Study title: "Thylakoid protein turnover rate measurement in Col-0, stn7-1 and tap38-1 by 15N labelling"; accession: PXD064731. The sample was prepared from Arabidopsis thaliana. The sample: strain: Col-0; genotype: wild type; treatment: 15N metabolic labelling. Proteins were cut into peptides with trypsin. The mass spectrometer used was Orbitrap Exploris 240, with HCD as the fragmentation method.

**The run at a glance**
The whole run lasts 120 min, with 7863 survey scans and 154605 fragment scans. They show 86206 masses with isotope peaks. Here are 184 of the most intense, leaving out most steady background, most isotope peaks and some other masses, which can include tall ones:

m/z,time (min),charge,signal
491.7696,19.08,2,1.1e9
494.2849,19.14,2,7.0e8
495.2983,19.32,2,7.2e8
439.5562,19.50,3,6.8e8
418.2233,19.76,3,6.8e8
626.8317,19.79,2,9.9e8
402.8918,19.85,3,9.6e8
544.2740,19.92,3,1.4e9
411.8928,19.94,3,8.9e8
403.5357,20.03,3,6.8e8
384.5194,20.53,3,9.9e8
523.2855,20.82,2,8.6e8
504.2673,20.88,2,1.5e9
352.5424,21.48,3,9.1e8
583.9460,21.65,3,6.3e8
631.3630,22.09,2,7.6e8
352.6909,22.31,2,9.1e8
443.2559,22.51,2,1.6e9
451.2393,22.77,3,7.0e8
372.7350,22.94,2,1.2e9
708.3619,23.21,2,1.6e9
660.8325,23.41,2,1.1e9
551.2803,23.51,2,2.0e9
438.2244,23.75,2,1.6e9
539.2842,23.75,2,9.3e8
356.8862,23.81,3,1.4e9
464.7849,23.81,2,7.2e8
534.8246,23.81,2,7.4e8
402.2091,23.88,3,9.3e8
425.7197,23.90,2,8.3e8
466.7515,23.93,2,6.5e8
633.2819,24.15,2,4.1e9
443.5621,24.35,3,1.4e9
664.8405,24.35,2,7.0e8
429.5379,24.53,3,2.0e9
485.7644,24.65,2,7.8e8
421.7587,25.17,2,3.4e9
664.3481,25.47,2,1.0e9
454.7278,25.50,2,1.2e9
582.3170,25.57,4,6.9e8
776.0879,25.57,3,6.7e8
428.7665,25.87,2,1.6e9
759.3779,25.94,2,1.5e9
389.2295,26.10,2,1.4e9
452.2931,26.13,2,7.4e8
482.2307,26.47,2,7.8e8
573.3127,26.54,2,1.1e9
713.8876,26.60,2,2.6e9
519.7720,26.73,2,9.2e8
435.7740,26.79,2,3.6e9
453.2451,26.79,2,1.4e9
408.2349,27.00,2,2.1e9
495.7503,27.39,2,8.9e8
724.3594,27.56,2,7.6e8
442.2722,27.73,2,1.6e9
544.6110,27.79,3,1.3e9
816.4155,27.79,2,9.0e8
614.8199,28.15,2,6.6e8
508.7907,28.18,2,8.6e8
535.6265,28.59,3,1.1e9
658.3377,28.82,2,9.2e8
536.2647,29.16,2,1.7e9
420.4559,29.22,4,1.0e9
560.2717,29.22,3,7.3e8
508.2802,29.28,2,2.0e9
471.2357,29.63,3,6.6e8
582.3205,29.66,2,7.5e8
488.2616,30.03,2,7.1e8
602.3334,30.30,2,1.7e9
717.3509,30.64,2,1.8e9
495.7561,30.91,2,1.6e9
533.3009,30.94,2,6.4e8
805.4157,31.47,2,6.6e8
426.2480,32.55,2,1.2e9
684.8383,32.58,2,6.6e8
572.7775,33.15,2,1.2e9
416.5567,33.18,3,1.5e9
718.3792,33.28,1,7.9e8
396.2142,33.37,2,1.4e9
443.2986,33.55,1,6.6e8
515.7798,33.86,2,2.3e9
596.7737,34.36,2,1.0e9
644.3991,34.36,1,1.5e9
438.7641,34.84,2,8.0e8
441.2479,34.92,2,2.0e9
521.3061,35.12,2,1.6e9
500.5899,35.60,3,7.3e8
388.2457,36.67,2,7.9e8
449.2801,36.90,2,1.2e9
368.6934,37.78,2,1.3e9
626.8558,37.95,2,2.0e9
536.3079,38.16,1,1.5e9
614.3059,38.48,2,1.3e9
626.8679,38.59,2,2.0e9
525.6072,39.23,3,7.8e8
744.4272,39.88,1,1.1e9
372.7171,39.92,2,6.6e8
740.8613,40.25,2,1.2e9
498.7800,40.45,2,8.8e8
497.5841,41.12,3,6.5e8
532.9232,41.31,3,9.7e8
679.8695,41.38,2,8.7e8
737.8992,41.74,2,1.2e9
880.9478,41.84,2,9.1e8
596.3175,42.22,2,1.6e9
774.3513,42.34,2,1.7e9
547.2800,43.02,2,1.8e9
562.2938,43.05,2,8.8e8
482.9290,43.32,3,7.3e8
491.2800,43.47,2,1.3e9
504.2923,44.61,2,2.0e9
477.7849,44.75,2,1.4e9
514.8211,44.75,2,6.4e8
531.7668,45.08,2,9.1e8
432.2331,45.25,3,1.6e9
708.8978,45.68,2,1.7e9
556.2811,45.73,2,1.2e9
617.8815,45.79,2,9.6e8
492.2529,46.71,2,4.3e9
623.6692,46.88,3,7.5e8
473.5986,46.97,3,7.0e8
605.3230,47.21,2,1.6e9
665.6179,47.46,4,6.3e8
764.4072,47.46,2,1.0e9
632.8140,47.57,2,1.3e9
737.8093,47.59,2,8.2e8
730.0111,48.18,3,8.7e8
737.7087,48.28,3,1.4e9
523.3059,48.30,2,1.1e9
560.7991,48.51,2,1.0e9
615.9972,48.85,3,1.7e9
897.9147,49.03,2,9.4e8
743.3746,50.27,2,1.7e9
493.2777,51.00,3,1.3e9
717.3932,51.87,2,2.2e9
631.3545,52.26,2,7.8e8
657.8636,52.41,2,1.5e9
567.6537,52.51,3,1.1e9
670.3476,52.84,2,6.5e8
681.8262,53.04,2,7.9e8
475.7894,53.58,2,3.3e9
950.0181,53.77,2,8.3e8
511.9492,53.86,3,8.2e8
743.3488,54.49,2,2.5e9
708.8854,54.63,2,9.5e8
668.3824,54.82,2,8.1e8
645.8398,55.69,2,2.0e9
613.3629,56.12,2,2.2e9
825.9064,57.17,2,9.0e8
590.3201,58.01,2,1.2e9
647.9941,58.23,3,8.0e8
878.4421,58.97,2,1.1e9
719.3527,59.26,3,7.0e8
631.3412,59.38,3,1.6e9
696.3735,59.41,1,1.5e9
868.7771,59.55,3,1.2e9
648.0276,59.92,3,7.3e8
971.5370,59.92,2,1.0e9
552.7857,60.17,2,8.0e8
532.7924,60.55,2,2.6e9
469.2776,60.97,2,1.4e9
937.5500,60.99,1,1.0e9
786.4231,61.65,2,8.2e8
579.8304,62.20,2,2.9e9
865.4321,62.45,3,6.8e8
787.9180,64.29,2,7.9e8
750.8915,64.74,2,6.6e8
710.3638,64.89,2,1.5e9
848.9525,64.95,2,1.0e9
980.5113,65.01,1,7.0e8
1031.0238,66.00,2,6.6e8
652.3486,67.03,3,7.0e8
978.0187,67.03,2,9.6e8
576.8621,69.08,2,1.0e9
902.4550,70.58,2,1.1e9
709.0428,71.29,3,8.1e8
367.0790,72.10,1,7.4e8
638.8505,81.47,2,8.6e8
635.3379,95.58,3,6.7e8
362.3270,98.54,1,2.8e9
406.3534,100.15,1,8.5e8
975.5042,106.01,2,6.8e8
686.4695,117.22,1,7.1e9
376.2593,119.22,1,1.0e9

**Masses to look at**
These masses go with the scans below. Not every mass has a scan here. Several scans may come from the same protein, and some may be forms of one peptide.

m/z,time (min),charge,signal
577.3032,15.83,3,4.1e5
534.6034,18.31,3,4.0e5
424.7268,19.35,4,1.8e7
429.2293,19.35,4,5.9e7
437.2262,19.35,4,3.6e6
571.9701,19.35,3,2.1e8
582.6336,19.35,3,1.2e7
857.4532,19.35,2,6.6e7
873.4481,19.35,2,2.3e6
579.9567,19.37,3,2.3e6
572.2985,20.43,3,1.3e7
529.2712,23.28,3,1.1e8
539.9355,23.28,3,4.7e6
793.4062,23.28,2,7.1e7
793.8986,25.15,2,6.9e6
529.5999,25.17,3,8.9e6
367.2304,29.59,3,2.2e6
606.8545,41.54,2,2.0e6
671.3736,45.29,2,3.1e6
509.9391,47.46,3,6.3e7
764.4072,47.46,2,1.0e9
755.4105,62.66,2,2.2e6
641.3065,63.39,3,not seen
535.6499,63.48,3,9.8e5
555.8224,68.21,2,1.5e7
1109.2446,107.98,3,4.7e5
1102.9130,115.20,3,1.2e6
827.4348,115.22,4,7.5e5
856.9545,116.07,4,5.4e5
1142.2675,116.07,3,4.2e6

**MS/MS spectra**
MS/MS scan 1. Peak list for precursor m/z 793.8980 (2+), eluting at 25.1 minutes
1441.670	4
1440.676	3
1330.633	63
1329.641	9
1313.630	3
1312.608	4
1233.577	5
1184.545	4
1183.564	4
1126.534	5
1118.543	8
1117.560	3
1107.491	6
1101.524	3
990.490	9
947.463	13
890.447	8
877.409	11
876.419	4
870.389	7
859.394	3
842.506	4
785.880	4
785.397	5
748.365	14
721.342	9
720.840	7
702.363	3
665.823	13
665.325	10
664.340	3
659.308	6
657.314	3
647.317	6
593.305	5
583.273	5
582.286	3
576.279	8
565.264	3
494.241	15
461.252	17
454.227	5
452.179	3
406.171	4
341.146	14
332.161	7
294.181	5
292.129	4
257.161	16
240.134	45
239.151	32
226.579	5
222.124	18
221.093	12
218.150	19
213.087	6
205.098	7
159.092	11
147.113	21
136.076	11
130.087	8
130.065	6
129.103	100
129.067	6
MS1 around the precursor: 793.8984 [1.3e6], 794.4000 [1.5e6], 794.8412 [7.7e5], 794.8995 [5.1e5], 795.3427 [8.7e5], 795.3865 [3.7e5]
Labelled peaks:
| m/z | ion |
|---|---|
| 129.10 | y(1)-H2O |
| 130.09 | y(1)-NH3 |
| 147.11 | y(1) |
| 159.09 | Imm-W |
| 213.09 | int PD |
| 218.15 | y(2) |
| 239.15 | b(2)-H2O |
| 240.13 | b(2)-NH3 |
| 257.16 | b(2) |
| 341.15 | int QPD |
| 454.23 | int PDQL |
| 461.25 | y(4) |
| 576.28 | y(5) |
| 583.27 | b(11)-H2O²⁺ |
| 647.32 | y(6) |
| 665.82 | y(12)²⁺ |
| 720.84 | b(13)²⁺ |
| 721.34 | y(13)-NH3²⁺ |
| 748.37 | y(7) |
| 859.39 | y(8)-H2O |
| 877.41 | y(8) |
| 990.49 | y(9) |
| 1101.52 | y(10)-NH3 |
| 1118.54 | y(10) |
| 1126.53 | b(10) |
| 1183.56 | b(11) |
| 1233.58 | y(11) |
| 1312.61 | y(12)-H2O |
| 1330.63 | y(12) |
| 1440.68 | b(13) |
| 1441.67 | y(13)-NH3 |
Proposed peptide: KQPDQLQ(+0.98)TADGWAK
Certainty: 0.98

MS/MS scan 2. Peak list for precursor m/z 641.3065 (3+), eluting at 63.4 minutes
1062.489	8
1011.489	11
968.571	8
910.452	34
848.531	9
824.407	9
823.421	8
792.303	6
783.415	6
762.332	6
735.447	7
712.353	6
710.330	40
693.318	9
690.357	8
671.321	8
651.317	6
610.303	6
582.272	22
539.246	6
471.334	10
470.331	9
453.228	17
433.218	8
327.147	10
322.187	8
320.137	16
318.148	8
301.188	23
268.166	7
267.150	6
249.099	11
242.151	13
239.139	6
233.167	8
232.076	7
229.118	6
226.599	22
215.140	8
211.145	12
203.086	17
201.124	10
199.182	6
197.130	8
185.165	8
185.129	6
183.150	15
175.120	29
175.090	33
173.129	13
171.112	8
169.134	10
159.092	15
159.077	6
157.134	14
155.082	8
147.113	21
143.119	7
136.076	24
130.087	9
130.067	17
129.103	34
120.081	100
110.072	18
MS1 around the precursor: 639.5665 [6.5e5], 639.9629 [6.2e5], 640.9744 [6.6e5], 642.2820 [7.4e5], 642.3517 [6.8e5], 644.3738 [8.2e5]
Labelled peaks:
| m/z | ion |
|---|---|
| 120.08 | Imm-F |
| 155.08 | b(2)-CH4SO |
| 175.12 | y(1) |
| 322.19 | y(2) |
| 453.23 | y(3) |
| 582.27 | y(4) |
| 710.33 | b(7) |
| 823.42 | y(6) |
| 910.45 | y(7) |
| 1011.49 | y(8) |
Proposed peptide: M(+15.99)ASTFVGNSTSIQEMFR
Certainty: 0.90

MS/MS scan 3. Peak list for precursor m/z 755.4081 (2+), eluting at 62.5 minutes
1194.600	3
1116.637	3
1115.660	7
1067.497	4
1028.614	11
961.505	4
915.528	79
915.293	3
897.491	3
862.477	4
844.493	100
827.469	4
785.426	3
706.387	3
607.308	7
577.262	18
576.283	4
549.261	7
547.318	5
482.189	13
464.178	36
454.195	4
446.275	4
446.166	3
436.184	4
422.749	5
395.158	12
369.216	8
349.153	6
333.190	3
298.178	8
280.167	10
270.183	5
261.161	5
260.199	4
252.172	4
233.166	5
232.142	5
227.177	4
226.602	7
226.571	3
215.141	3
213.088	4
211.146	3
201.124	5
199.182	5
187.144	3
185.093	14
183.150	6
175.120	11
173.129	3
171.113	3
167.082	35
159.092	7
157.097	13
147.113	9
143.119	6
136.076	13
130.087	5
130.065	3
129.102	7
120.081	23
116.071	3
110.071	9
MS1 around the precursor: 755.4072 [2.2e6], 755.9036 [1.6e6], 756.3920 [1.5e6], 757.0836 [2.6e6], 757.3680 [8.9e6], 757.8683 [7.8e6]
Labelled peaks:
| m/z | ion |
|---|---|
| 157.10 | int PS-CO |
| 167.08 | int PS-H2O |
| 173.13 | int SI-CO |
| 175.12 | y(1) |
| 185.09 | int PS |
| 187.14 | int LT-CO |
| 201.12 | int SI |
| 215.14 | int LT |
| 232.14 | y(2) |
| 280.17 | int PSI-H2O |
| 298.18 | int PSI |
| 333.19 | y(3) |
| 369.22 | int PSIA |
| 395.16 | b(4) |
| 422.75 | y(8)²⁺ |
| 446.28 | y(4) |
| 454.20 | a(5) |
| 464.18 | b(5)-H2O |
| 482.19 | b(5) |
| 547.32 | y(5) |
| 577.26 | b(6)-H2O |
| 827.47 | y(8)-NH3 |
| 844.49 | y(8) |
| 915.53 | y(9) |
| 1028.61 | y(10) |
| 1115.66 | y(11) |
Proposed peptide: EGE(-18.01)PSIAPSLTLTGR
Certainty: 0.40
Other possibilities: E(-18.01)GEPSIAPSLTLTGR (prob. 0.40); EGEPS(-18.01)IAPSLTLTGR (prob. 0.05)
Same sequence; the site is what is uncertain.

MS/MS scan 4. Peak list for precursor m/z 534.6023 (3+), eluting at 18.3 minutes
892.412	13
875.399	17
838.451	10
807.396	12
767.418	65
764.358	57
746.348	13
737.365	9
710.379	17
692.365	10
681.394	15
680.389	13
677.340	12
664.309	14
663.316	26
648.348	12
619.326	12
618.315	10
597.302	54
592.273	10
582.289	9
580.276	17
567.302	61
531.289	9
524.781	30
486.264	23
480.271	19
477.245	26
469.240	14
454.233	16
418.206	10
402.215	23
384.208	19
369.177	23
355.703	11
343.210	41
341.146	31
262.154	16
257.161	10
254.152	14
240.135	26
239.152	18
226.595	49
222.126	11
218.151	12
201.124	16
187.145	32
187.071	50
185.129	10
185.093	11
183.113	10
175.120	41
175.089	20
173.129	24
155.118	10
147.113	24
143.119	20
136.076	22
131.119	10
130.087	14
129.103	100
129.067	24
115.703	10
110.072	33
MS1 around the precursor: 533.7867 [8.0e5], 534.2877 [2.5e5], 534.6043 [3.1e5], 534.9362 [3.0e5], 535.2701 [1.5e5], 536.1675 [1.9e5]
Compared with scan 1, this peptide measures about 15.00 Da heavier. The peaks in common include scan 1's b(2), y(1) and y(2). Shifted by that mass: scan 1's y(8) to 892.41.
Labelled peaks:
| m/z | ion |
|---|---|
| 129.10 | y(1)-H2O |
| 130.09 | y(1)-NH3 |
| 147.11 | y(1) |
| 201.12 | y(2)-NH3 |
| 218.15 | y(2) |
| 239.15 | b(2)-H2O |
| 240.14 | b(2)-NH3 |
| 257.16 | b(2) |
| 341.15 | int QPD |
| 402.22 | y(3)-H2O |
| 454.23 | int PDQL |
| 469.24 | b(4) |
| 477.25 | y(4) |
| 580.28 | b(5)-NH3 |
| 582.29 | int PDQLQ |
| 592.27 | y(5) |
| 597.30 | b(5) |
| 663.32 | y(6) |
| 664.31 | y(12)-H2O²⁺ |
| 692.37 | b(6)-H2O |
| 710.38 | b(6) |
| 737.37 | y(13)²⁺ |
| 746.35 | y(7)-H2O |
| 764.36 | y(7) |
| 838.45 | b(7) |
| 875.40 | y(8)-NH3 |
| 892.41 | y(8) |
Proposed peptide: KQPDQLQTADGW(+15.99)AK
Certainty: 0.75

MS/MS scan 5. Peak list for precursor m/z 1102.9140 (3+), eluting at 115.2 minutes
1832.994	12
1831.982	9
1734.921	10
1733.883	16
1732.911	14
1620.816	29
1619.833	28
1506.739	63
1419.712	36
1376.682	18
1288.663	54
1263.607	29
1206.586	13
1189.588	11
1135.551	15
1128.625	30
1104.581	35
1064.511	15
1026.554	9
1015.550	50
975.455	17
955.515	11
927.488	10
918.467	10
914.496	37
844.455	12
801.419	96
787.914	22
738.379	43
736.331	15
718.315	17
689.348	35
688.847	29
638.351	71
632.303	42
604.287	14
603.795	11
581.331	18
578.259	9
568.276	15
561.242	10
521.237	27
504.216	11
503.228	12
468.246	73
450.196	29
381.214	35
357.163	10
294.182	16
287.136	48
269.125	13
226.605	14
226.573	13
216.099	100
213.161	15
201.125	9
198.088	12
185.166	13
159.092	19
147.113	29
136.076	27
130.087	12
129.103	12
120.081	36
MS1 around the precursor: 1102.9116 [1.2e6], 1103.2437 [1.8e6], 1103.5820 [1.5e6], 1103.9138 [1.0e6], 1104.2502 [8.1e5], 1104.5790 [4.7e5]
Labelled peaks:
| m/z | ion |
|---|---|
| 120.08 | Imm-F |
| 129.10 | y(1)-H2O |
| 130.09 | y(1)-NH3 |
| 136.08 | Imm-Y |
| 147.11 | y(1) |
| 185.17 | int LV-CO |
| 198.09 | b(2)-H2O |
| 201.13 | int SL |
| 213.16 | int LV |
| 216.10 | b(2) |
| 269.13 | b(3)-H2O |
| 287.14 | b(3) |
| 294.18 | y(2) |
| 381.21 | y(3) |
| 450.20 | b(4) |
| 468.25 | y(4) |
| 503.23 | b(5)-H2O |
| 504.22 | b(5)-NH3 |
| 521.24 | b(5) |
| 578.26 | b(6) |
| 581.33 | y(5) |
| 638.35 | y(6) |
| 718.32 | b(8)-H2O |
| 736.33 | b(8) |
| 801.42 | y(7) |
| 914.50 | y(8) |
| 975.46 | b(11)-H2O |
| 1015.55 | y(9) |
| 1064.51 | b(12) |
| 1128.63 | y(10) |
| 1135.55 | b(13) |
| 1206.59 | b(14) |
| 1263.61 | b(15) |
| 1288.66 | y(11) |
| 1376.68 | b(16) |
| 1419.71 | y(12) |
| 1506.74 | y(13) |
| 1619.83 | y(14) |
| 1732.91 | y(15) |
| 1831.98 | y(16) |
| 1832.99 | y(16) isotope |
Proposed peptide: NTAYAGSAGSLAAAGLVVILSMC(+57.02)LTIYGISSFK
Certainty: 0.99

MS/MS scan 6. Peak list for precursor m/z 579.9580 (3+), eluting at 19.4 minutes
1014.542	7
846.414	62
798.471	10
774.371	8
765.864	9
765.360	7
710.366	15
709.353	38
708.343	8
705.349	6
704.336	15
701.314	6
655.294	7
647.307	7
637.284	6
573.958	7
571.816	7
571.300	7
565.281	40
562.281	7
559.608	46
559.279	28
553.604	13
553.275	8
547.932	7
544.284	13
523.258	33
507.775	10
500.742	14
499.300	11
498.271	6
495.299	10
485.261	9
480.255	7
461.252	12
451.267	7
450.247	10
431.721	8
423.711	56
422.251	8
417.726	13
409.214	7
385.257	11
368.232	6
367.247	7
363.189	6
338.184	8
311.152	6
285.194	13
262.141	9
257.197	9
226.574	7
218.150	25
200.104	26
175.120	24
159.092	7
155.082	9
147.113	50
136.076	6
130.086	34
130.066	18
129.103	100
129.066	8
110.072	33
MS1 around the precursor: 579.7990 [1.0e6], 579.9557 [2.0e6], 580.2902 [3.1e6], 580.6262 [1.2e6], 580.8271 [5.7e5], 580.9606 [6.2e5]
Against scan 1, the neutral mass is about 151.07 Da heavier. The peaks in common include that scan's y(1), y(2) and y(4).
Labelled peaks:
| m/z | ion |
|---|---|
| 129.10 | b(2)²⁺ |
| 130.09 | y(1)-NH3 |
| 147.11 | y(1) |
| 159.09 | Imm-W |
| 218.15 | y(2) |
| 257.20 | b(2) |
| 311.15 | b(5)²⁺ |
| 367.25 | b(3)-H2O |
| 368.23 | b(3)-NH3 |
| 385.26 | b(3) |
| 431.72 | b(7)²⁺ |
| 461.25 | y(4) |
| 573.96 | parent-H2O³⁺ |
Proposed peptide: KKQPDQLQTADGWAK, carrying an aluminium ion in place of three protons (+23.958 Da) at an undetermined site
Certainty: 0.90

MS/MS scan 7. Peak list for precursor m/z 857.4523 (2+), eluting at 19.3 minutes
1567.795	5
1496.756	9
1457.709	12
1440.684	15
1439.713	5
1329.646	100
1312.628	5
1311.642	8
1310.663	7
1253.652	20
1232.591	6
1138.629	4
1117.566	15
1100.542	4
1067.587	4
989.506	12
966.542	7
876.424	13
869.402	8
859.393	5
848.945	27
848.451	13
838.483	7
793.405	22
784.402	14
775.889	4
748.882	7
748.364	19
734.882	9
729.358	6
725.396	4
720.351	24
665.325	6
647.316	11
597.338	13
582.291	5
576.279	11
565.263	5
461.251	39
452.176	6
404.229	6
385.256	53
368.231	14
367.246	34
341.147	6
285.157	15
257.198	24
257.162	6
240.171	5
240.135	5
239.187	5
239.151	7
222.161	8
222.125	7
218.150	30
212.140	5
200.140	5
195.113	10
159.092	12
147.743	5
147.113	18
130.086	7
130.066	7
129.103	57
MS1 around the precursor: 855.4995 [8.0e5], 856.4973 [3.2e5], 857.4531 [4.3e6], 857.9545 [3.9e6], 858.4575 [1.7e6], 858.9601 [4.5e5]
Relative to scan 6, the neutral mass is about 23.96 Da lighter. Shared peaks include scan 6's b(2), b(3), y(1), y(2) and y(4).
Labelled peaks:
| m/z | ion |
|---|---|
| 129.10 | y(1)-H2O |
| 130.09 | y(1)-NH3 |
| 147.11 | y(1) |
| 159.09 | Imm-W |
| 200.14 | y(2)-H2O |
| 218.15 | y(2) |
| 239.19 | b(2)-H2O |
| 240.17 | b(2)-NH3 |
| 257.16 | int KQ |
| 257.20 | b(2) |
| 341.15 | int QPD |
| 367.25 | b(3)-H2O |
| 368.23 | b(3)-NH3 |
| 385.26 | b(3) |
| 404.23 | y(3) |
| 461.25 | y(4) |
| 576.28 | y(5) |
| 582.29 | int PDQLQ |
| 597.34 | b(5) |
| 647.32 | y(6) |
| 665.33 | y(12)²⁺ |
| 720.35 | y(13)-H2O²⁺ |
| 725.40 | b(6) |
| 729.36 | y(13)²⁺ |
| 748.36 | y(7) |
| 748.88 | b(13)²⁺ |
| 775.89 | b(14)-NH3²⁺ |
| 784.40 | b(14)²⁺ |
| 793.41 | y(14)²⁺ |
| 838.48 | b(7) |
| 848.45 | parent-H2O²⁺ |
| 848.95 | parent-NH3²⁺ |
| 859.39 | y(8)-NH3 |
| 876.42 | y(8) |
| 966.54 | b(8) |
| 989.51 | y(9) |
| 1067.59 | b(9) |
| 1100.54 | y(10)-NH3 |
| 1117.57 | y(10) |
| 1138.63 | b(10) |
| 1232.59 | y(11) |
| 1253.65 | b(11) |
| 1310.66 | b(12) |
| 1311.64 | y(12)-H2O |
| 1312.63 | y(12)-NH3 |
| 1329.65 | y(12) |
| 1440.68 | y(13)-NH3 |
| 1457.71 | y(13) |
| 1496.76 | b(13) |
| 1567.80 | b(14) |
Proposed peptide: KKQPDQLQTADGWAK
Certainty: 0.99

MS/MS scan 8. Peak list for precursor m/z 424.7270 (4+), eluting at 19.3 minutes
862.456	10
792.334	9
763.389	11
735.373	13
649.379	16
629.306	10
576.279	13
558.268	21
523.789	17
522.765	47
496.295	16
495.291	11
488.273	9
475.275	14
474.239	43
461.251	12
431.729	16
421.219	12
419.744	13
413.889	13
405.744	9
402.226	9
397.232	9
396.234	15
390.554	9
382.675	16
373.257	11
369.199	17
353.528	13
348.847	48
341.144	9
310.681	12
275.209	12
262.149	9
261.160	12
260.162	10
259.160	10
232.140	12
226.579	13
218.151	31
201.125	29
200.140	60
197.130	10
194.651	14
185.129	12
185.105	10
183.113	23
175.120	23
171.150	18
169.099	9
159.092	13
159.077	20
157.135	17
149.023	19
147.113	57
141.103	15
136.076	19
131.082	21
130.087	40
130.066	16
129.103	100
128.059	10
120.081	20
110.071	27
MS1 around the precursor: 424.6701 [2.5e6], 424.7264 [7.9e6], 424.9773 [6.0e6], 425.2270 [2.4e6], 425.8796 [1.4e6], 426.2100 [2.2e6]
Against scan 7, this peptide measures about 18.01 Da lighter. Recurring here: that scan's y(1), y(2) and y(4). Shifted by that mass: scan 7's y(5) to 558.27, y(6) to 629.31.
Labelled peaks:
| m/z | ion |
|---|---|
| 129.10 | b(2)²⁺ |
| 130.09 | y(1)-NH3 |
| 147.11 | y(1) |
| 159.09 | Imm-W |
| 200.14 | y(2)-H2O |
| 201.13 | y(2)-NH3 |
| 218.15 | y(2) |
| 341.14 | int QPD |
| 419.74 | b(7)²⁺ |
| 461.25 | y(4) |
| 558.27 | y(5) |
| 629.31 | y(6) |
Proposed peptide: KKQPDQLQTAD(-18.01)GWAK
Certainty: 0.65
Other possibilities: KKQPDQLQT(-18.01)ADGWAK (prob. 0.10); KKQPD(-18.01)QLQTADGWAK (prob. 0.05)
Same sequence; the site is what is uncertain.

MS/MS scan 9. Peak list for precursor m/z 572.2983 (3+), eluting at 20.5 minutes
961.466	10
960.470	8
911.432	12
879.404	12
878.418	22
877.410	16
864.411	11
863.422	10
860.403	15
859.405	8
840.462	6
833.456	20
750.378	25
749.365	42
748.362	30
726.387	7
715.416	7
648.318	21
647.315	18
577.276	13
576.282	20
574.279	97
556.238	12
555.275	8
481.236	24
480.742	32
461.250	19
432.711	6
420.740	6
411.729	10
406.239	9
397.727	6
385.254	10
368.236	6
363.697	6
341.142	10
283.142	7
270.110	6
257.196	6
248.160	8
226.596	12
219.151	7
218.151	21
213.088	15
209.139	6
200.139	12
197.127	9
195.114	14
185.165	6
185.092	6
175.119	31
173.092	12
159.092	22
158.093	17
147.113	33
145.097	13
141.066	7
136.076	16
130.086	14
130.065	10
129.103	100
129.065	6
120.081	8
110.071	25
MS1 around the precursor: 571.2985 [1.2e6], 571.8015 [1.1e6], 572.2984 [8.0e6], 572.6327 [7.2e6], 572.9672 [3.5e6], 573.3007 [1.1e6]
Against scan 7, this peptide measures about 0.98 Da heavier. The peaks in common include that scan's b(2), b(3), y(1), y(2), y(4), y(5), y(6) and y(7). Shifted by that mass, divided by the ion's charge: that scan's b(6) to 726.39, b(13)²⁺ to 749.37.
Labelled peaks:
| m/z | ion |
|---|---|
| 129.10 | b(2)²⁺ |
| 130.09 | y(1)-NH3 |
| 147.11 | y(1) |
| 159.09 | Imm-W |
| 200.14 | y(2)-H2O |
| 218.15 | y(2) |
| 257.20 | b(2) |
| 363.70 | b(6)²⁺ |
| 368.24 | b(3)-NH3 |
| 385.25 | b(3) |
| 411.73 | b(7)-NH3²⁺ |
| 461.25 | y(4) |
| 576.28 | y(5) |
| 647.32 | y(6) |
| 726.39 | b(6) |
| 748.36 | y(7) |
| 749.37 | b(13)²⁺ |
| 859.41 | y(8)-NH3 |
Proposed peptide: KKQPDQ(+0.98)LQTADGWAK
Certainty: 0.50
Other possibilities: KKQPDQLQ(+0.98)TADGWAK (prob. 0.40); KKQ(+0.98)PDQLQTADGWAK (prob. 0.05)
Same sequence; the site is what is uncertain.

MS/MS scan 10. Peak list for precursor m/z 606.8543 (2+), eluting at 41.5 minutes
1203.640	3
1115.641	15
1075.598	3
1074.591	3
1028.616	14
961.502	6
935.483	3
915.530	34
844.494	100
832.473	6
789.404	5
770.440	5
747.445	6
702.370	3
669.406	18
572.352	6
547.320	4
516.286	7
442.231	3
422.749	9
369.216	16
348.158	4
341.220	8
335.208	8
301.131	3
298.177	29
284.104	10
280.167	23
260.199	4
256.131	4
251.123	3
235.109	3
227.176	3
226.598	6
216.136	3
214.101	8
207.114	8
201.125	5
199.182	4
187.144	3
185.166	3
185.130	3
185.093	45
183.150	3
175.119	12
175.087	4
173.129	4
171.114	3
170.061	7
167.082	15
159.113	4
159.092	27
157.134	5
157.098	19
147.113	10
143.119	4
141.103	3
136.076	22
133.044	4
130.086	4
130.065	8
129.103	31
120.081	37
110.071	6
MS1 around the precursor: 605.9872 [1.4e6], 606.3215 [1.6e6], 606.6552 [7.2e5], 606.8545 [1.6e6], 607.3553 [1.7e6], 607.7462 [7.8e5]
Labelled peaks:
| m/z | ion |
|---|---|
| 157.10 | a(2) |
| 157.13 | int IA-CO |
| 167.08 | b(2)-H2O |
| 173.13 | int SI-CO |
| 175.12 | y(1) |
| 185.09 | b(2) |
| 185.13 | int IA |
| 201.13 | int SI |
| 256.13 | int APS |
| 280.17 | b(3)-H2O |
| 298.18 | b(3) |
| 341.22 | a(4) |
| 369.22 | b(4) |
| 422.75 | y(8)²⁺ |
| 547.32 | y(5) |
| 747.45 | y(7) |
| 844.49 | y(8) |
| 915.53 | y(9) |
| 1028.62 | y(10) |
| 1115.64 | y(11) |
Proposed peptide: PSIAPSLTLTGR
Certainty: 0.99

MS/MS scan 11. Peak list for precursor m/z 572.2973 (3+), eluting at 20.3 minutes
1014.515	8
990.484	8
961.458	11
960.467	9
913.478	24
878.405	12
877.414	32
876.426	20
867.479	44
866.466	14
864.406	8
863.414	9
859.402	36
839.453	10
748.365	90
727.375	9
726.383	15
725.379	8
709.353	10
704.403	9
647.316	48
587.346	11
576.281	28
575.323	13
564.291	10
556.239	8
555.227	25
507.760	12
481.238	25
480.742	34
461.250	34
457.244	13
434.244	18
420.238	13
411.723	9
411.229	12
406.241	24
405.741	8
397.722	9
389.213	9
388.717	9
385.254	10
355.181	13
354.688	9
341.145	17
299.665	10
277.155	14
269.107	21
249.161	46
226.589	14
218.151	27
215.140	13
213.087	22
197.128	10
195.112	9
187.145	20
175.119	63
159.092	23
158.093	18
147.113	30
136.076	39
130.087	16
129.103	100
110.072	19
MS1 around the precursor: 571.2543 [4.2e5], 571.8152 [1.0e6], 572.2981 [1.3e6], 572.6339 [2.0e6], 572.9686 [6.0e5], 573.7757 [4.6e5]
Labelled peaks:
| m/z | ion |
|---|---|
| 129.10 | b(2)²⁺ |
| 130.09 | y(1)-NH3 |
| 147.11 | y(1) |
| 159.09 | Imm-W |
| 213.09 | int PD |
| 218.15 | y(2) |
| 299.67 | b(5)²⁺ |
| 341.15 | int PDQ |
| 354.69 | b(6)-H2O²⁺ |
| 355.18 | b(6)-NH3²⁺ |
| 411.23 | b(7)-H2O²⁺ |
| 411.72 | b(7)-NH3²⁺ |
| 420.24 | b(7)²⁺ |
| 461.25 | y(4) |
| 576.28 | y(5) |
| 647.32 | y(6) |
| 709.35 | b(6)-NH3 |
| 726.38 | b(6) |
| 748.37 | y(7) |
| 859.40 | y(8)-NH3 |
| 876.43 | y(8) |
Proposed peptide: KKQ(+0.98)PDQLQTADGWAK
Certainty: 0.45
Other possibilities: KKQPDQ(+0.98)LQTADGWAK (prob. 0.40)
Same sequence; the site is what is uncertain.

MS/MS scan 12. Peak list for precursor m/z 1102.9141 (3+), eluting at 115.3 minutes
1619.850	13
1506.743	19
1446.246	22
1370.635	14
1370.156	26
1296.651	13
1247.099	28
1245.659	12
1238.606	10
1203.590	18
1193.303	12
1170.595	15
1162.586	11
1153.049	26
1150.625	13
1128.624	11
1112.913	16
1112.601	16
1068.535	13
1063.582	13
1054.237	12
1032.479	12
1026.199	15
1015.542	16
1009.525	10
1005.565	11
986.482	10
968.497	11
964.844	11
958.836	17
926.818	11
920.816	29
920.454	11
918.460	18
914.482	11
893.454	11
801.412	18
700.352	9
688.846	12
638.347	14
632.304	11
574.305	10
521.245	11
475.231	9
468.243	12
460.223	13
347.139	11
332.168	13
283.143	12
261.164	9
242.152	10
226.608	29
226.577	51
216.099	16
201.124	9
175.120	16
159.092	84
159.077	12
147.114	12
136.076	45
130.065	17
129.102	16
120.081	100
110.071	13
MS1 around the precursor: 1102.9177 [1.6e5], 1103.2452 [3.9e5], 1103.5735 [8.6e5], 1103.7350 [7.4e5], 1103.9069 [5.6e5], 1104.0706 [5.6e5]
Same precursor as scan 5 and at about the same time. The peaks in common include that scan's y(1), y(4), y(6), y(7), y(8), y(9), y(10) and y(13).
Labelled peaks:
| m/z | ion |
|---|---|
| 120.08 | Imm-F |
| 129.10 | y(1)-H2O |
| 136.08 | Imm-Y |
| 147.11 | y(1) |
| 216.10 | b(2) |
| 468.24 | y(4) |
| 521.25 | b(5) |
| 638.35 | y(6) |
| 801.41 | y(7) |
| 914.48 | y(8) |
| 1015.54 | y(9) |
| 1128.62 | y(10) |
| 1506.74 | y(13) |
Proposed peptide: NTAYAGSAGSLAAAGLVVILSMC(+57.02)LTIYGISSFK
Certainty: 0.90

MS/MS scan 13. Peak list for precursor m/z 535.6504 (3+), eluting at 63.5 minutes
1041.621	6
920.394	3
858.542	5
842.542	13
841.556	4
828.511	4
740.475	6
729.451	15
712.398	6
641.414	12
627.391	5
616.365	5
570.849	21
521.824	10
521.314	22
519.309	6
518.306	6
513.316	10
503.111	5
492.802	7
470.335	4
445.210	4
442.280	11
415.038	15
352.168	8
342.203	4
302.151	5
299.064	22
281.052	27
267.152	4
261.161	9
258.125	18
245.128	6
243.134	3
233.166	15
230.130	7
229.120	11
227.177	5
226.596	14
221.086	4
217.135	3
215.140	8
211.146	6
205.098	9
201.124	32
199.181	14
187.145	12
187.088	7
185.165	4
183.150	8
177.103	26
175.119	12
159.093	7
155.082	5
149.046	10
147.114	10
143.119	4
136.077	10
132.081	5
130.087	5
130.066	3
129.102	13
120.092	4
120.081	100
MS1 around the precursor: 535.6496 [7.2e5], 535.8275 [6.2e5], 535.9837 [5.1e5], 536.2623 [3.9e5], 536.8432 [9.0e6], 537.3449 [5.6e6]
Labelled peaks:
| m/z | ion |
|---|---|
| 120.08 | Imm-F |
| 175.12 | y(1) |
| 177.10 | a(2) |
| 187.09 | b(2)-H2O |
| 205.10 | b(2) |
| 302.15 | int GPF |
| 352.17 | b(3) |
| 442.28 | y(4) |
| 492.80 | y(9)²⁺ |
| 513.32 | y(5) |
| 521.31 | y(10)²⁺ |
| 570.85 | y(11)²⁺ |
| 627.39 | y(12)²⁺ |
| 641.41 | y(6) |
| 740.48 | y(7) |
| 1041.62 | y(10) |
Proposed peptide: GFFLVGPFVKAGPLR
Certainty: 0.99

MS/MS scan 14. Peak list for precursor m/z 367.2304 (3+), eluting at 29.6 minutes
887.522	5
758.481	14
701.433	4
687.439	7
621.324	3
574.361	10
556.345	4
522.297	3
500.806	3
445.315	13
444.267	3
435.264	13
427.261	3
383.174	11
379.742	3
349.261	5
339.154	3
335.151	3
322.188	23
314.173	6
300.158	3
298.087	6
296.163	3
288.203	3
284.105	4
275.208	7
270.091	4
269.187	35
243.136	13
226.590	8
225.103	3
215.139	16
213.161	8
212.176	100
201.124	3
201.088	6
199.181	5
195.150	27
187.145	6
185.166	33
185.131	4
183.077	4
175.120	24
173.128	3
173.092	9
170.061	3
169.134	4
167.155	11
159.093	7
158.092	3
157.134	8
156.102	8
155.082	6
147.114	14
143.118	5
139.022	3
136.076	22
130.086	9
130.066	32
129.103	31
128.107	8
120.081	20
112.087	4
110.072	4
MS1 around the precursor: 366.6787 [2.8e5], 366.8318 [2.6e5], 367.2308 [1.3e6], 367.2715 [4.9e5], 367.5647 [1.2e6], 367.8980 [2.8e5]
Labelled peaks:
| m/z | ion |
|---|---|
| 129.10 | y(1)-H2O |
| 130.09 | y(1)-NH3 |
| 147.11 | y(1) |
| 185.17 | a(2) |
| 195.15 | b(2)-H2O |
| 213.16 | b(2) |
| 275.21 | y(2) |
| 296.16 | int LEA-H2O |
| 300.16 | int LEG |
| 314.17 | int LEA |
| 379.74 | y(7)²⁺ |
| 435.26 | y(8)-H2O²⁺ |
| 444.27 | y(8)²⁺ |
| 445.32 | y(4) |
| 500.81 | y(9)²⁺ |
| 556.35 | y(5)-H2O |
| 574.36 | y(5) |
| 687.44 | y(6) |
| 758.48 | y(7) |
| 887.52 | y(8) |
Proposed peptide: VLEALEGLKK
Certainty: 0.99

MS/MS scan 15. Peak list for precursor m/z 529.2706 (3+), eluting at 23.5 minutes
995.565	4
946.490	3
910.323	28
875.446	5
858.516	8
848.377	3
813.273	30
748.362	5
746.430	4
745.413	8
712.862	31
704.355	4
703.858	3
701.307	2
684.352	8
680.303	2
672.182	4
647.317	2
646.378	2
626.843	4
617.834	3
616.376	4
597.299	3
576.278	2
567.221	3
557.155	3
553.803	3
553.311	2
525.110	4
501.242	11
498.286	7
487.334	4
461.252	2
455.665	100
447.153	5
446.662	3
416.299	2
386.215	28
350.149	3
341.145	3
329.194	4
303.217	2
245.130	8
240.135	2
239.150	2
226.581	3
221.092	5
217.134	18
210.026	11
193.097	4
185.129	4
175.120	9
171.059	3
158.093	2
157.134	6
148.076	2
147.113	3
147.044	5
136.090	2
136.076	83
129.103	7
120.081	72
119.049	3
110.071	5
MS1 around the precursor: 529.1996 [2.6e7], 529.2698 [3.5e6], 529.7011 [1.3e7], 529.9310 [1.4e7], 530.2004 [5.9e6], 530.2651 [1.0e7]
Compared with scan 1, the neutral mass is about 0.99 Da lighter. Shared peaks include scan 1's y(1), y(4), y(5), y(6) and y(7).
Labelled peaks:
| m/z | ion |
|---|---|
| 120.08 | b(2)-H2O²⁺ |
| 129.10 | y(1)-H2O |
| 147.11 | y(1) |
| 239.15 | b(2)-H2O |
| 240.14 | b(2)-NH3 |
| 461.25 | y(4) |
| 576.28 | y(5) |
| 597.30 | b(5) |
| 647.32 | y(6) |
| 748.36 | y(7) |
Proposed peptide: KQPDQLQTADGWAK
Certainty: 0.90

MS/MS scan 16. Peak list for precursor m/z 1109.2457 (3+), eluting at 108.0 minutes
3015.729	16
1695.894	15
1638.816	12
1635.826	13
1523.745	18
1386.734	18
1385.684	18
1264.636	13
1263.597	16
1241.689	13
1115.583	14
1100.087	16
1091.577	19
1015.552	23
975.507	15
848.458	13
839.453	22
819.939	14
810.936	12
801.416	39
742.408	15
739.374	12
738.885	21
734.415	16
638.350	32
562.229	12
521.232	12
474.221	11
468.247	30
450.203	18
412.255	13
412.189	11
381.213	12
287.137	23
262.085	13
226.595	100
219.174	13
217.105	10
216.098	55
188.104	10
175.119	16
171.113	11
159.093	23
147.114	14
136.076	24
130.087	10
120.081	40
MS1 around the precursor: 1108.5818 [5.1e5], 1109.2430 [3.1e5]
Labelled peaks:
| m/z | ion |
|---|---|
| 120.08 | Imm-F |
| 130.09 | y(1)-NH3 |
| 136.08 | Imm-Y |
| 147.11 | y(1) |
| 171.11 | int GL |
| 188.10 | a(2) |
| 216.10 | b(2) |
| 287.14 | b(3) |
| 381.21 | y(3) |
| 450.20 | b(4) |
| 468.25 | y(4) |
| 521.23 | b(5) |
| 638.35 | y(6) |
| 801.42 | y(7) |
| 1015.55 | y(9) |
| 1263.60 | b(15) |
| 1635.83 | y(14) |
Proposed peptide: NTAYAGSAGSLAAAGLVVILSM(+15.99)C(+57.02)LTIYGISSFK via the M+3 peak
Certainty: 0.90

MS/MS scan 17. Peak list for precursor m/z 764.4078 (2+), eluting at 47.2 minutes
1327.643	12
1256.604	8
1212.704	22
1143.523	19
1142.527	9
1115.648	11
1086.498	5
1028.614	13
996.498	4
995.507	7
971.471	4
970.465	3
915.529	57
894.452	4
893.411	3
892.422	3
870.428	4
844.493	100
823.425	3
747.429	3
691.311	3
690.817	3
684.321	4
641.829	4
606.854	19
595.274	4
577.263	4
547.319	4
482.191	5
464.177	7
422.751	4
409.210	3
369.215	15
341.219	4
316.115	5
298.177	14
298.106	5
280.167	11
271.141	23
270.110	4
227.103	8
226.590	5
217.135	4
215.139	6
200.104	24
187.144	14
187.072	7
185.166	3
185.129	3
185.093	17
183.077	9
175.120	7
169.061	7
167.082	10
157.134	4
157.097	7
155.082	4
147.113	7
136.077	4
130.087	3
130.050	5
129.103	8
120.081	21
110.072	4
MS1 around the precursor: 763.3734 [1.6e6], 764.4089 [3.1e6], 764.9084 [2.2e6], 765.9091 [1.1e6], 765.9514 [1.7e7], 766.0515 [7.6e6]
Against scan 10, the neutral mass is about 315.11 Da heavier. Shared peaks include scan 10's y(1), y(5), y(8), y(8)²⁺, y(9), y(10) and y(11). Shifted by that mass: that scan's b(4) to 684.32 (b(7) here).
Labelled peaks:
| m/z | ion |
|---|---|
| 157.10 | int PS-CO |
| 157.13 | int IA-CO |
| 167.08 | int PS-H2O |
| 169.06 | b(2)-H2O |
| 175.12 | y(1) |
| 185.09 | int PS |
| 185.13 | int IA |
| 187.07 | b(2) |
| 187.14 | int LT-CO |
| 215.14 | int LT |
| 227.10 | int EP |
| 280.17 | int PSI-H2O |
| 298.11 | b(3)-H2O |
| 298.18 | int PSI |
| 316.12 | b(3) |
| 369.22 | int PSIA |
| 422.75 | y(8)²⁺ |
| 482.19 | b(5)-H2O |
| 547.32 | y(5) |
| 595.27 | b(6)-H2O |
| 606.85 | y(12)²⁺ |
| 684.32 | b(7) |
| 844.49 | y(8) |
| 915.53 | y(9) |
| 1028.61 | y(10) |
| 1115.65 | y(11) |
| 1212.70 | y(12) |
Proposed peptide: EGEPSIAPSLTLTGR
Certainty: 0.99

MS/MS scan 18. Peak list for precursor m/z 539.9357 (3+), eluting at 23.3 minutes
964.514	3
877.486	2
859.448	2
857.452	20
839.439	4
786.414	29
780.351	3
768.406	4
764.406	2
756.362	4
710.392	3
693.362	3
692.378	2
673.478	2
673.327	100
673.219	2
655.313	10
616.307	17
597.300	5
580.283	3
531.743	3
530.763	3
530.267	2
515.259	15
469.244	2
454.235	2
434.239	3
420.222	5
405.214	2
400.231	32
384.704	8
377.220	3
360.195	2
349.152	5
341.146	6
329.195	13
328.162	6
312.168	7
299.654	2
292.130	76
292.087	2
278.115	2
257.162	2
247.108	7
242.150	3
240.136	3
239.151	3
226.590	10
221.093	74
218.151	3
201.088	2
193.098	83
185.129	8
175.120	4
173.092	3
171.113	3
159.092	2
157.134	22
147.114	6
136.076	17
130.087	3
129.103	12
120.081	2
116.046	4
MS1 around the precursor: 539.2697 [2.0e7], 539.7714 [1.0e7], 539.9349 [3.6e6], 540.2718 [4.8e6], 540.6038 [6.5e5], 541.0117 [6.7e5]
Labelled peaks:
| m/z | ion |
|---|---|
| 120.08 | b(2)-H2O²⁺ |
| 129.10 | y(1)-H2O |
| 130.09 | y(1)-NH3 |
| 147.11 | y(1) |
| 159.09 | Imm-W |
| 218.15 | y(2) |
| 239.15 | b(2)-H2O |
| 240.14 | b(2)-NH3 |
| 257.16 | b(2) |
| 469.24 | b(4) |
| 580.28 | b(5)-NH3 |
| 597.30 | b(5) |
| 692.38 | b(6)-H2O |
| 693.36 | b(6)-NH3 |
| 710.39 | b(6) |
| 780.35 | y(7) |
Proposed peptide: KQPDQLQTADGW(+31.99)AK
Certainty: 0.35

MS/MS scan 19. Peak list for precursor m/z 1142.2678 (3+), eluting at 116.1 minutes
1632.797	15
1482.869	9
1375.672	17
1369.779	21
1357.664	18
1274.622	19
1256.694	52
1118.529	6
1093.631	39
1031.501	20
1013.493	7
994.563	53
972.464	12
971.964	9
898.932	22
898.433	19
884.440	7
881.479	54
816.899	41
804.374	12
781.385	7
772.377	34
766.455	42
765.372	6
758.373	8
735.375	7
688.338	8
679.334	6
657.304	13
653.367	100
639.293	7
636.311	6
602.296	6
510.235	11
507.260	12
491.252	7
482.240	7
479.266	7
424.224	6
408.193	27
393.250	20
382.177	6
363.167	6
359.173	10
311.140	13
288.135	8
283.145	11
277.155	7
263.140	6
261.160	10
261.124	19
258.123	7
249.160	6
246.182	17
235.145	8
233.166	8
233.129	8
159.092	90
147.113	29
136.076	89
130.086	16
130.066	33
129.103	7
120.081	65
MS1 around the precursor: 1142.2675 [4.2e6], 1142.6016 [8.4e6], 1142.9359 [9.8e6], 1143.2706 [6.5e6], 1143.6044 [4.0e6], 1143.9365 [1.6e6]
Labelled peaks:
| m/z | ion |
|---|---|
| 120.08 | Imm-F |
| 129.10 | y(1)-H2O |
| 130.09 | y(1)-NH3 |
| 136.08 | Imm-Y |
| 147.11 | y(1) |
| 159.09 | Imm-W |
| 233.13 | int PY-CO |
| 233.17 | int FL-CO |
| 235.15 | int YV-CO |
| 246.18 | y(2) |
| 249.16 | int LY-CO |
| 258.12 | int WA |
| 261.12 | int PY |
| 261.16 | int FL |
| 263.14 | int YV |
| 277.16 | int LY |
| 283.15 | int YF-CO |
| 288.14 | b(3)-H2O |
| 311.14 | int YF |
| 359.17 | int TWA |
| 363.17 | b(4) |
| 382.18 | int AYF |
| 393.25 | y(3) |
| 408.19 | int PYF |
| 424.22 | int YFL |
| 482.24 | a(5) |
| 491.25 | int YVLD |
| 507.26 | int PYFV |
| 510.24 | b(5) |
| 639.29 | b(6)-H2O |
| 653.37 | y(5) |
| 657.30 | b(6) |
| 766.46 | y(6) |
| 804.37 | b(7) |
| 881.48 | y(7) |
| 994.56 | y(8) |
| 1013.49 | b(10)-H2O |
| 1031.50 | b(10) |
| 1093.63 | y(9) |
| 1118.53 | b(11) |
| 1256.69 | y(10) |
| 1274.62 | b(13) |
| 1357.66 | b(14)-H2O |
| 1369.78 | y(11) |
| 1375.67 | b(14) |
| 1482.87 | y(12) |
| 1632.80 | b(16) |
Proposed peptide: FTGGFFFGGISGVTWAYFLLYVLDLPYFVK
Certainty: 0.99

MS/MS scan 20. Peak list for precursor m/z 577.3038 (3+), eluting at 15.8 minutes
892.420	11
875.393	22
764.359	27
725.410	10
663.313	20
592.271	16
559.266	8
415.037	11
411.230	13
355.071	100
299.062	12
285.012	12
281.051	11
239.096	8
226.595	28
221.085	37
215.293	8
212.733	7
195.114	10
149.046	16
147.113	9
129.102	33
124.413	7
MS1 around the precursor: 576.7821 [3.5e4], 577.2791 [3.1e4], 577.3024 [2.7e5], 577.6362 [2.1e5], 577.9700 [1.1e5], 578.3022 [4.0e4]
Labelled peaks:
| m/z | ion |
|---|---|
| 129.10 | b(2)²⁺ |
| 147.11 | y(1) |
| 411.23 | b(7)-NH3²⁺ |
| 592.27 | y(5) |
| 663.31 | y(6) |
| 764.36 | y(7) |
| 875.39 | y(8)-NH3 |
| 892.42 | y(8) |
Proposed peptide: KKQPDQLQTADGW(+15.99)AK
Certainty: 0.35

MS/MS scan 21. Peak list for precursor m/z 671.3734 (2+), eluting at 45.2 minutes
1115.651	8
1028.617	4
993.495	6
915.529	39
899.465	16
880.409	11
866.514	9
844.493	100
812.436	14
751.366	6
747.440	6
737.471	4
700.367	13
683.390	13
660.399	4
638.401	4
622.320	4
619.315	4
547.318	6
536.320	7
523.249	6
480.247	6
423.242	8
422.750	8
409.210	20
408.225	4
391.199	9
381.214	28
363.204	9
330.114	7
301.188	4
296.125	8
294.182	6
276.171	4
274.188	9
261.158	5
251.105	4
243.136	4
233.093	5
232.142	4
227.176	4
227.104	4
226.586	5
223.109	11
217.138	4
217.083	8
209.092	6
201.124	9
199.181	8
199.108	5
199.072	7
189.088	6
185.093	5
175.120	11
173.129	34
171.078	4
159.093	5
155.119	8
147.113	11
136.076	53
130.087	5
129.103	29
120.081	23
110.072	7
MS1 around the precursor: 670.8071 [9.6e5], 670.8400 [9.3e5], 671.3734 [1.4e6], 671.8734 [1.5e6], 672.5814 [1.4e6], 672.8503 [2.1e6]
Relative to scan 10, this peptide measures about 129.04 Da heavier. Shared peaks include scan 10's y(1), y(5), y(7), y(8), y(8)²⁺, y(9), y(10) and y(11).
Labelled peaks:
| m/z | ion |
|---|---|
| 175.12 | y(1) |
| 199.11 | a(2) |
| 209.09 | b(2)-H2O |
| 227.10 | b(2) |
| 232.14 | y(2) |
| 296.13 | b(3)-H2O |
| 409.21 | b(4)-H2O |
| 422.75 | y(8)²⁺ |
| 480.25 | b(5)-H2O |
| 547.32 | y(5) |
| 747.44 | y(7) |
| 844.49 | y(8) |
| 915.53 | y(9) |
| 1028.62 | y(10) |
| 1115.65 | y(11) |
Proposed peptide: EPSIAPSLTLTGR
Certainty: 0.99

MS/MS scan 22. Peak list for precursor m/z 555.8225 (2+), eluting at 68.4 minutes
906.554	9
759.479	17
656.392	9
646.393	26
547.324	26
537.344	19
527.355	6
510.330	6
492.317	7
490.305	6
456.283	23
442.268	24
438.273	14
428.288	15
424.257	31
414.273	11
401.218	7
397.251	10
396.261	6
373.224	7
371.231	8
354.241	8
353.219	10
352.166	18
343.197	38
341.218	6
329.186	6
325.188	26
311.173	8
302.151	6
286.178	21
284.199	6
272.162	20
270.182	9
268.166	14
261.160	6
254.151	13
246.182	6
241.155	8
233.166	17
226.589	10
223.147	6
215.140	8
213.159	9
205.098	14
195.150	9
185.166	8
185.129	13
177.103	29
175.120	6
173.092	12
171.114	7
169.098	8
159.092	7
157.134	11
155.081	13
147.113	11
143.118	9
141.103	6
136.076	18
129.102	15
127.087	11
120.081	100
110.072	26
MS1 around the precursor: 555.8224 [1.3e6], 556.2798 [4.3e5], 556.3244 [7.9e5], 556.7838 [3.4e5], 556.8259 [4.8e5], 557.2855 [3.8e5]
Against scan 13, this peptide measures about 494.30 Da lighter. The peaks in common include that scan's b(2) and b(3). Moved by the same mass: scan 13's y(6) to 147.11 (y(1) here), y(7) to 246.18 (y(2) here), y(10) to 547.32 (y(5) here).
Labelled peaks:
| m/z | ion |
|---|---|
| 120.08 | Imm-F |
| 129.10 | y(1)-H2O |
| 147.11 | y(1) |
| 177.10 | a(2) |
| 205.10 | b(2) |
| 246.18 | y(2) |
| 254.15 | int VGP |
| 270.18 | int LVG |
| 302.15 | int GPF |
| 352.17 | b(3) |
| 401.22 | int VGPF |
| 490.31 | y(4) |
| 547.32 | y(5) |
| 646.39 | y(6) |
| 759.48 | y(7) |
| 906.55 | y(8) |
Proposed peptide: GFFLVGPFVK
Certainty: 0.99

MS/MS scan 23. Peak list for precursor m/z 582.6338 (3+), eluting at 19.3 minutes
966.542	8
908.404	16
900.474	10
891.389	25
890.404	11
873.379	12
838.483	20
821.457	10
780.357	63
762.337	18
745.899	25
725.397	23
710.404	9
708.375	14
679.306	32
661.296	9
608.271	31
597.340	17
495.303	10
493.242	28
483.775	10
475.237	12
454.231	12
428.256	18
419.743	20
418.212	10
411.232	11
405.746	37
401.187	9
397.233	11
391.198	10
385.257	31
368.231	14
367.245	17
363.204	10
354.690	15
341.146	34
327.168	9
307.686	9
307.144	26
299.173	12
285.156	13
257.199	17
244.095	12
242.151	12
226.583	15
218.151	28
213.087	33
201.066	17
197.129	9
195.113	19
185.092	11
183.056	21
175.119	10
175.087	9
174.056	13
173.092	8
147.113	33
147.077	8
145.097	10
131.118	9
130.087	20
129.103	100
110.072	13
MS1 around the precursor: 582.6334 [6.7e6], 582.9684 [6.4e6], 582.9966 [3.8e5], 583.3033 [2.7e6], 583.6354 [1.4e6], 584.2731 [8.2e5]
Compared with scan 7, this peptide measures about 31.99 Da heavier. The peaks in common include that scan's b(2), b(3), b(5), b(6), b(7), b(8), y(1) and y(2). Shifted by that mass: that scan's y(4) to 493.24, y(5) to 608.27, y(6) to 679.31, y(7) to 780.36.
Labelled peaks:
| m/z | ion |
|---|---|
| 129.10 | b(2)²⁺ |
| 130.09 | y(1)-NH3 |
| 145.10 | int TA-CO |
| 147.11 | y(1) |
| 173.09 | int TA |
| 185.09 | int PD-CO |
| 213.09 | int PD |
| 218.15 | y(2) |
| 242.15 | int QL |
| 244.10 | int DQ |
| 257.20 | b(2) |
| 299.17 | b(5)²⁺ |
| 341.15 | int QPD |
| 354.69 | b(6)-NH3²⁺ |
| 363.20 | b(6)²⁺ |
| 367.25 | b(3)-H2O |
| 368.23 | b(3)-NH3 |
| 385.26 | b(3) |
| 411.23 | b(7)-NH3²⁺ |
| 418.21 | y(3)-H2O |
| 419.74 | b(7)²⁺ |
| 454.23 | int PDQL |
| 483.78 | b(8)²⁺ |
| 493.24 | y(4) |
| 597.34 | b(5) |
| 608.27 | y(5) |
| 661.30 | y(6)-H2O |
| 679.31 | y(6) |
| 708.38 | b(6)-NH3 |
| 725.40 | b(6) |
| 762.34 | y(7)-H2O |
| 780.36 | y(7) |
| 821.46 | b(7)-NH3 |
| 838.48 | b(7) |
| 890.40 | y(8)-H2O |
| 891.39 | y(8)-NH3 |
| 966.54 | b(8) |
Proposed peptide: KKQPDQLQTADGW(+31.99)AK
Certainty: 0.90

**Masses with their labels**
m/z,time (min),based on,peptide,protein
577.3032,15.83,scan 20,KKQPDQLQTADGW(+15.99)AK (only a guess),"PSAL, if the peptide is right"
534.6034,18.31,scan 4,KQPDQLQTADGW(+15.99)AK (uncertain),"PSAL, if the peptide is right"
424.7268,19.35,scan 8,KKQPDQLQTAD(-18.01)GWAK (uncertain),"PSAL, if the peptide is right"
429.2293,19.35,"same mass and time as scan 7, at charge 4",KKQPDQLQTADGWAK,PSAL
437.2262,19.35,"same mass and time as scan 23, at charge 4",KKQPDQLQTADGW(+31.99)AK,PSAL
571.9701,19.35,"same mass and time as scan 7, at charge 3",KKQPDQLQTADGWAK,PSAL
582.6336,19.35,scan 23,KKQPDQLQTADGW(+31.99)AK,PSAL
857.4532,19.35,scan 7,KKQPDQLQTADGWAK,PSAL
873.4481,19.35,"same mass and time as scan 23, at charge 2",KKQPDQLQTADGW(+31.99)AK,PSAL
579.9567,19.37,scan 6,KKQPDQLQTADGWAK + an aluminium ion in place of three protons (+23.958 Da) (site open),PSAL
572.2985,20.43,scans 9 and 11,KKQPDQ(+0.98)LQTADGWAK (site uncertain),PSAL
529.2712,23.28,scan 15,KQPDQLQTADGWAK,PSAL
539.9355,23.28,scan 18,KQPDQLQTADGW(+31.99)AK (only a guess),"PSAL, if the peptide is right"
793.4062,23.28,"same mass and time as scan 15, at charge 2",KQPDQLQTADGWAK,PSAL
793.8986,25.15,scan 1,KQPDQLQ(+0.98)TADGWAK,PSAL
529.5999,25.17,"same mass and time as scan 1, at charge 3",KQPDQLQ(+0.98)TADGWAK,PSAL
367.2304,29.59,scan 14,VLEALEGLKK,Small ribosomal subunit protein bS20c (A0A7G2ELT2)
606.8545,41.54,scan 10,PSIAPSLTLTGR,PSAL
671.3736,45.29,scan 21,EPSIAPSLTLTGR,PSAL
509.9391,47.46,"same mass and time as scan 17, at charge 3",EGEPSIAPSLTLTGR,PSAL
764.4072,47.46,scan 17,EGEPSIAPSLTLTGR,PSAL
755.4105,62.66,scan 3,EGE(-18.01)PSIAPSLTLTGR (site uncertain),PSAL
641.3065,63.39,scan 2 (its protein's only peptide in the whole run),M(+15.99)ASTFVGNSTSIQEMFR,TUBB1 (rests on one peptide)
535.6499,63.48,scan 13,GFFLVGPFVKAGPLR,PSAL
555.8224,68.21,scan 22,GFFLVGPFVK,PSAL
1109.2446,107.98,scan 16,NTAYAGSAGSLAAAGLVVILSM(+15.99)C(+57.02)LTIYGISSFK via the M+3 peak,PSAL
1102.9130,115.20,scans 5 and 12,NTAYAGSAGSLAAAGLVVILSMC(+57.02)LTIYGISSFK,PSAL
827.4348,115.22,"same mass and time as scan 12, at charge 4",NTAYAGSAGSLAAAGLVVILSMC(+57.02)LTIYGISSFK,PSAL
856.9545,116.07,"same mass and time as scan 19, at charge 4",FTGGFFFGGISGVTWAYFLLYVLDLPYFVK,PSAL
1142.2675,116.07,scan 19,FTGGFFFGGISGVTWAYFLLYVLDLPYFVK,PSAL

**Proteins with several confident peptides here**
- Scans 1, 3, 5, 6, 7, 9, 10, 11, 12, 13, 15, 16, 17, 19, 21, 22 and 23: 9 peptides of Photosystem I reaction center subunit XI, chloroplastic (PSAL, Q9SUI4). These scans cover residues 112-219 of its 219 residues. Scans 4, 8, 18 and 20 may belong here too.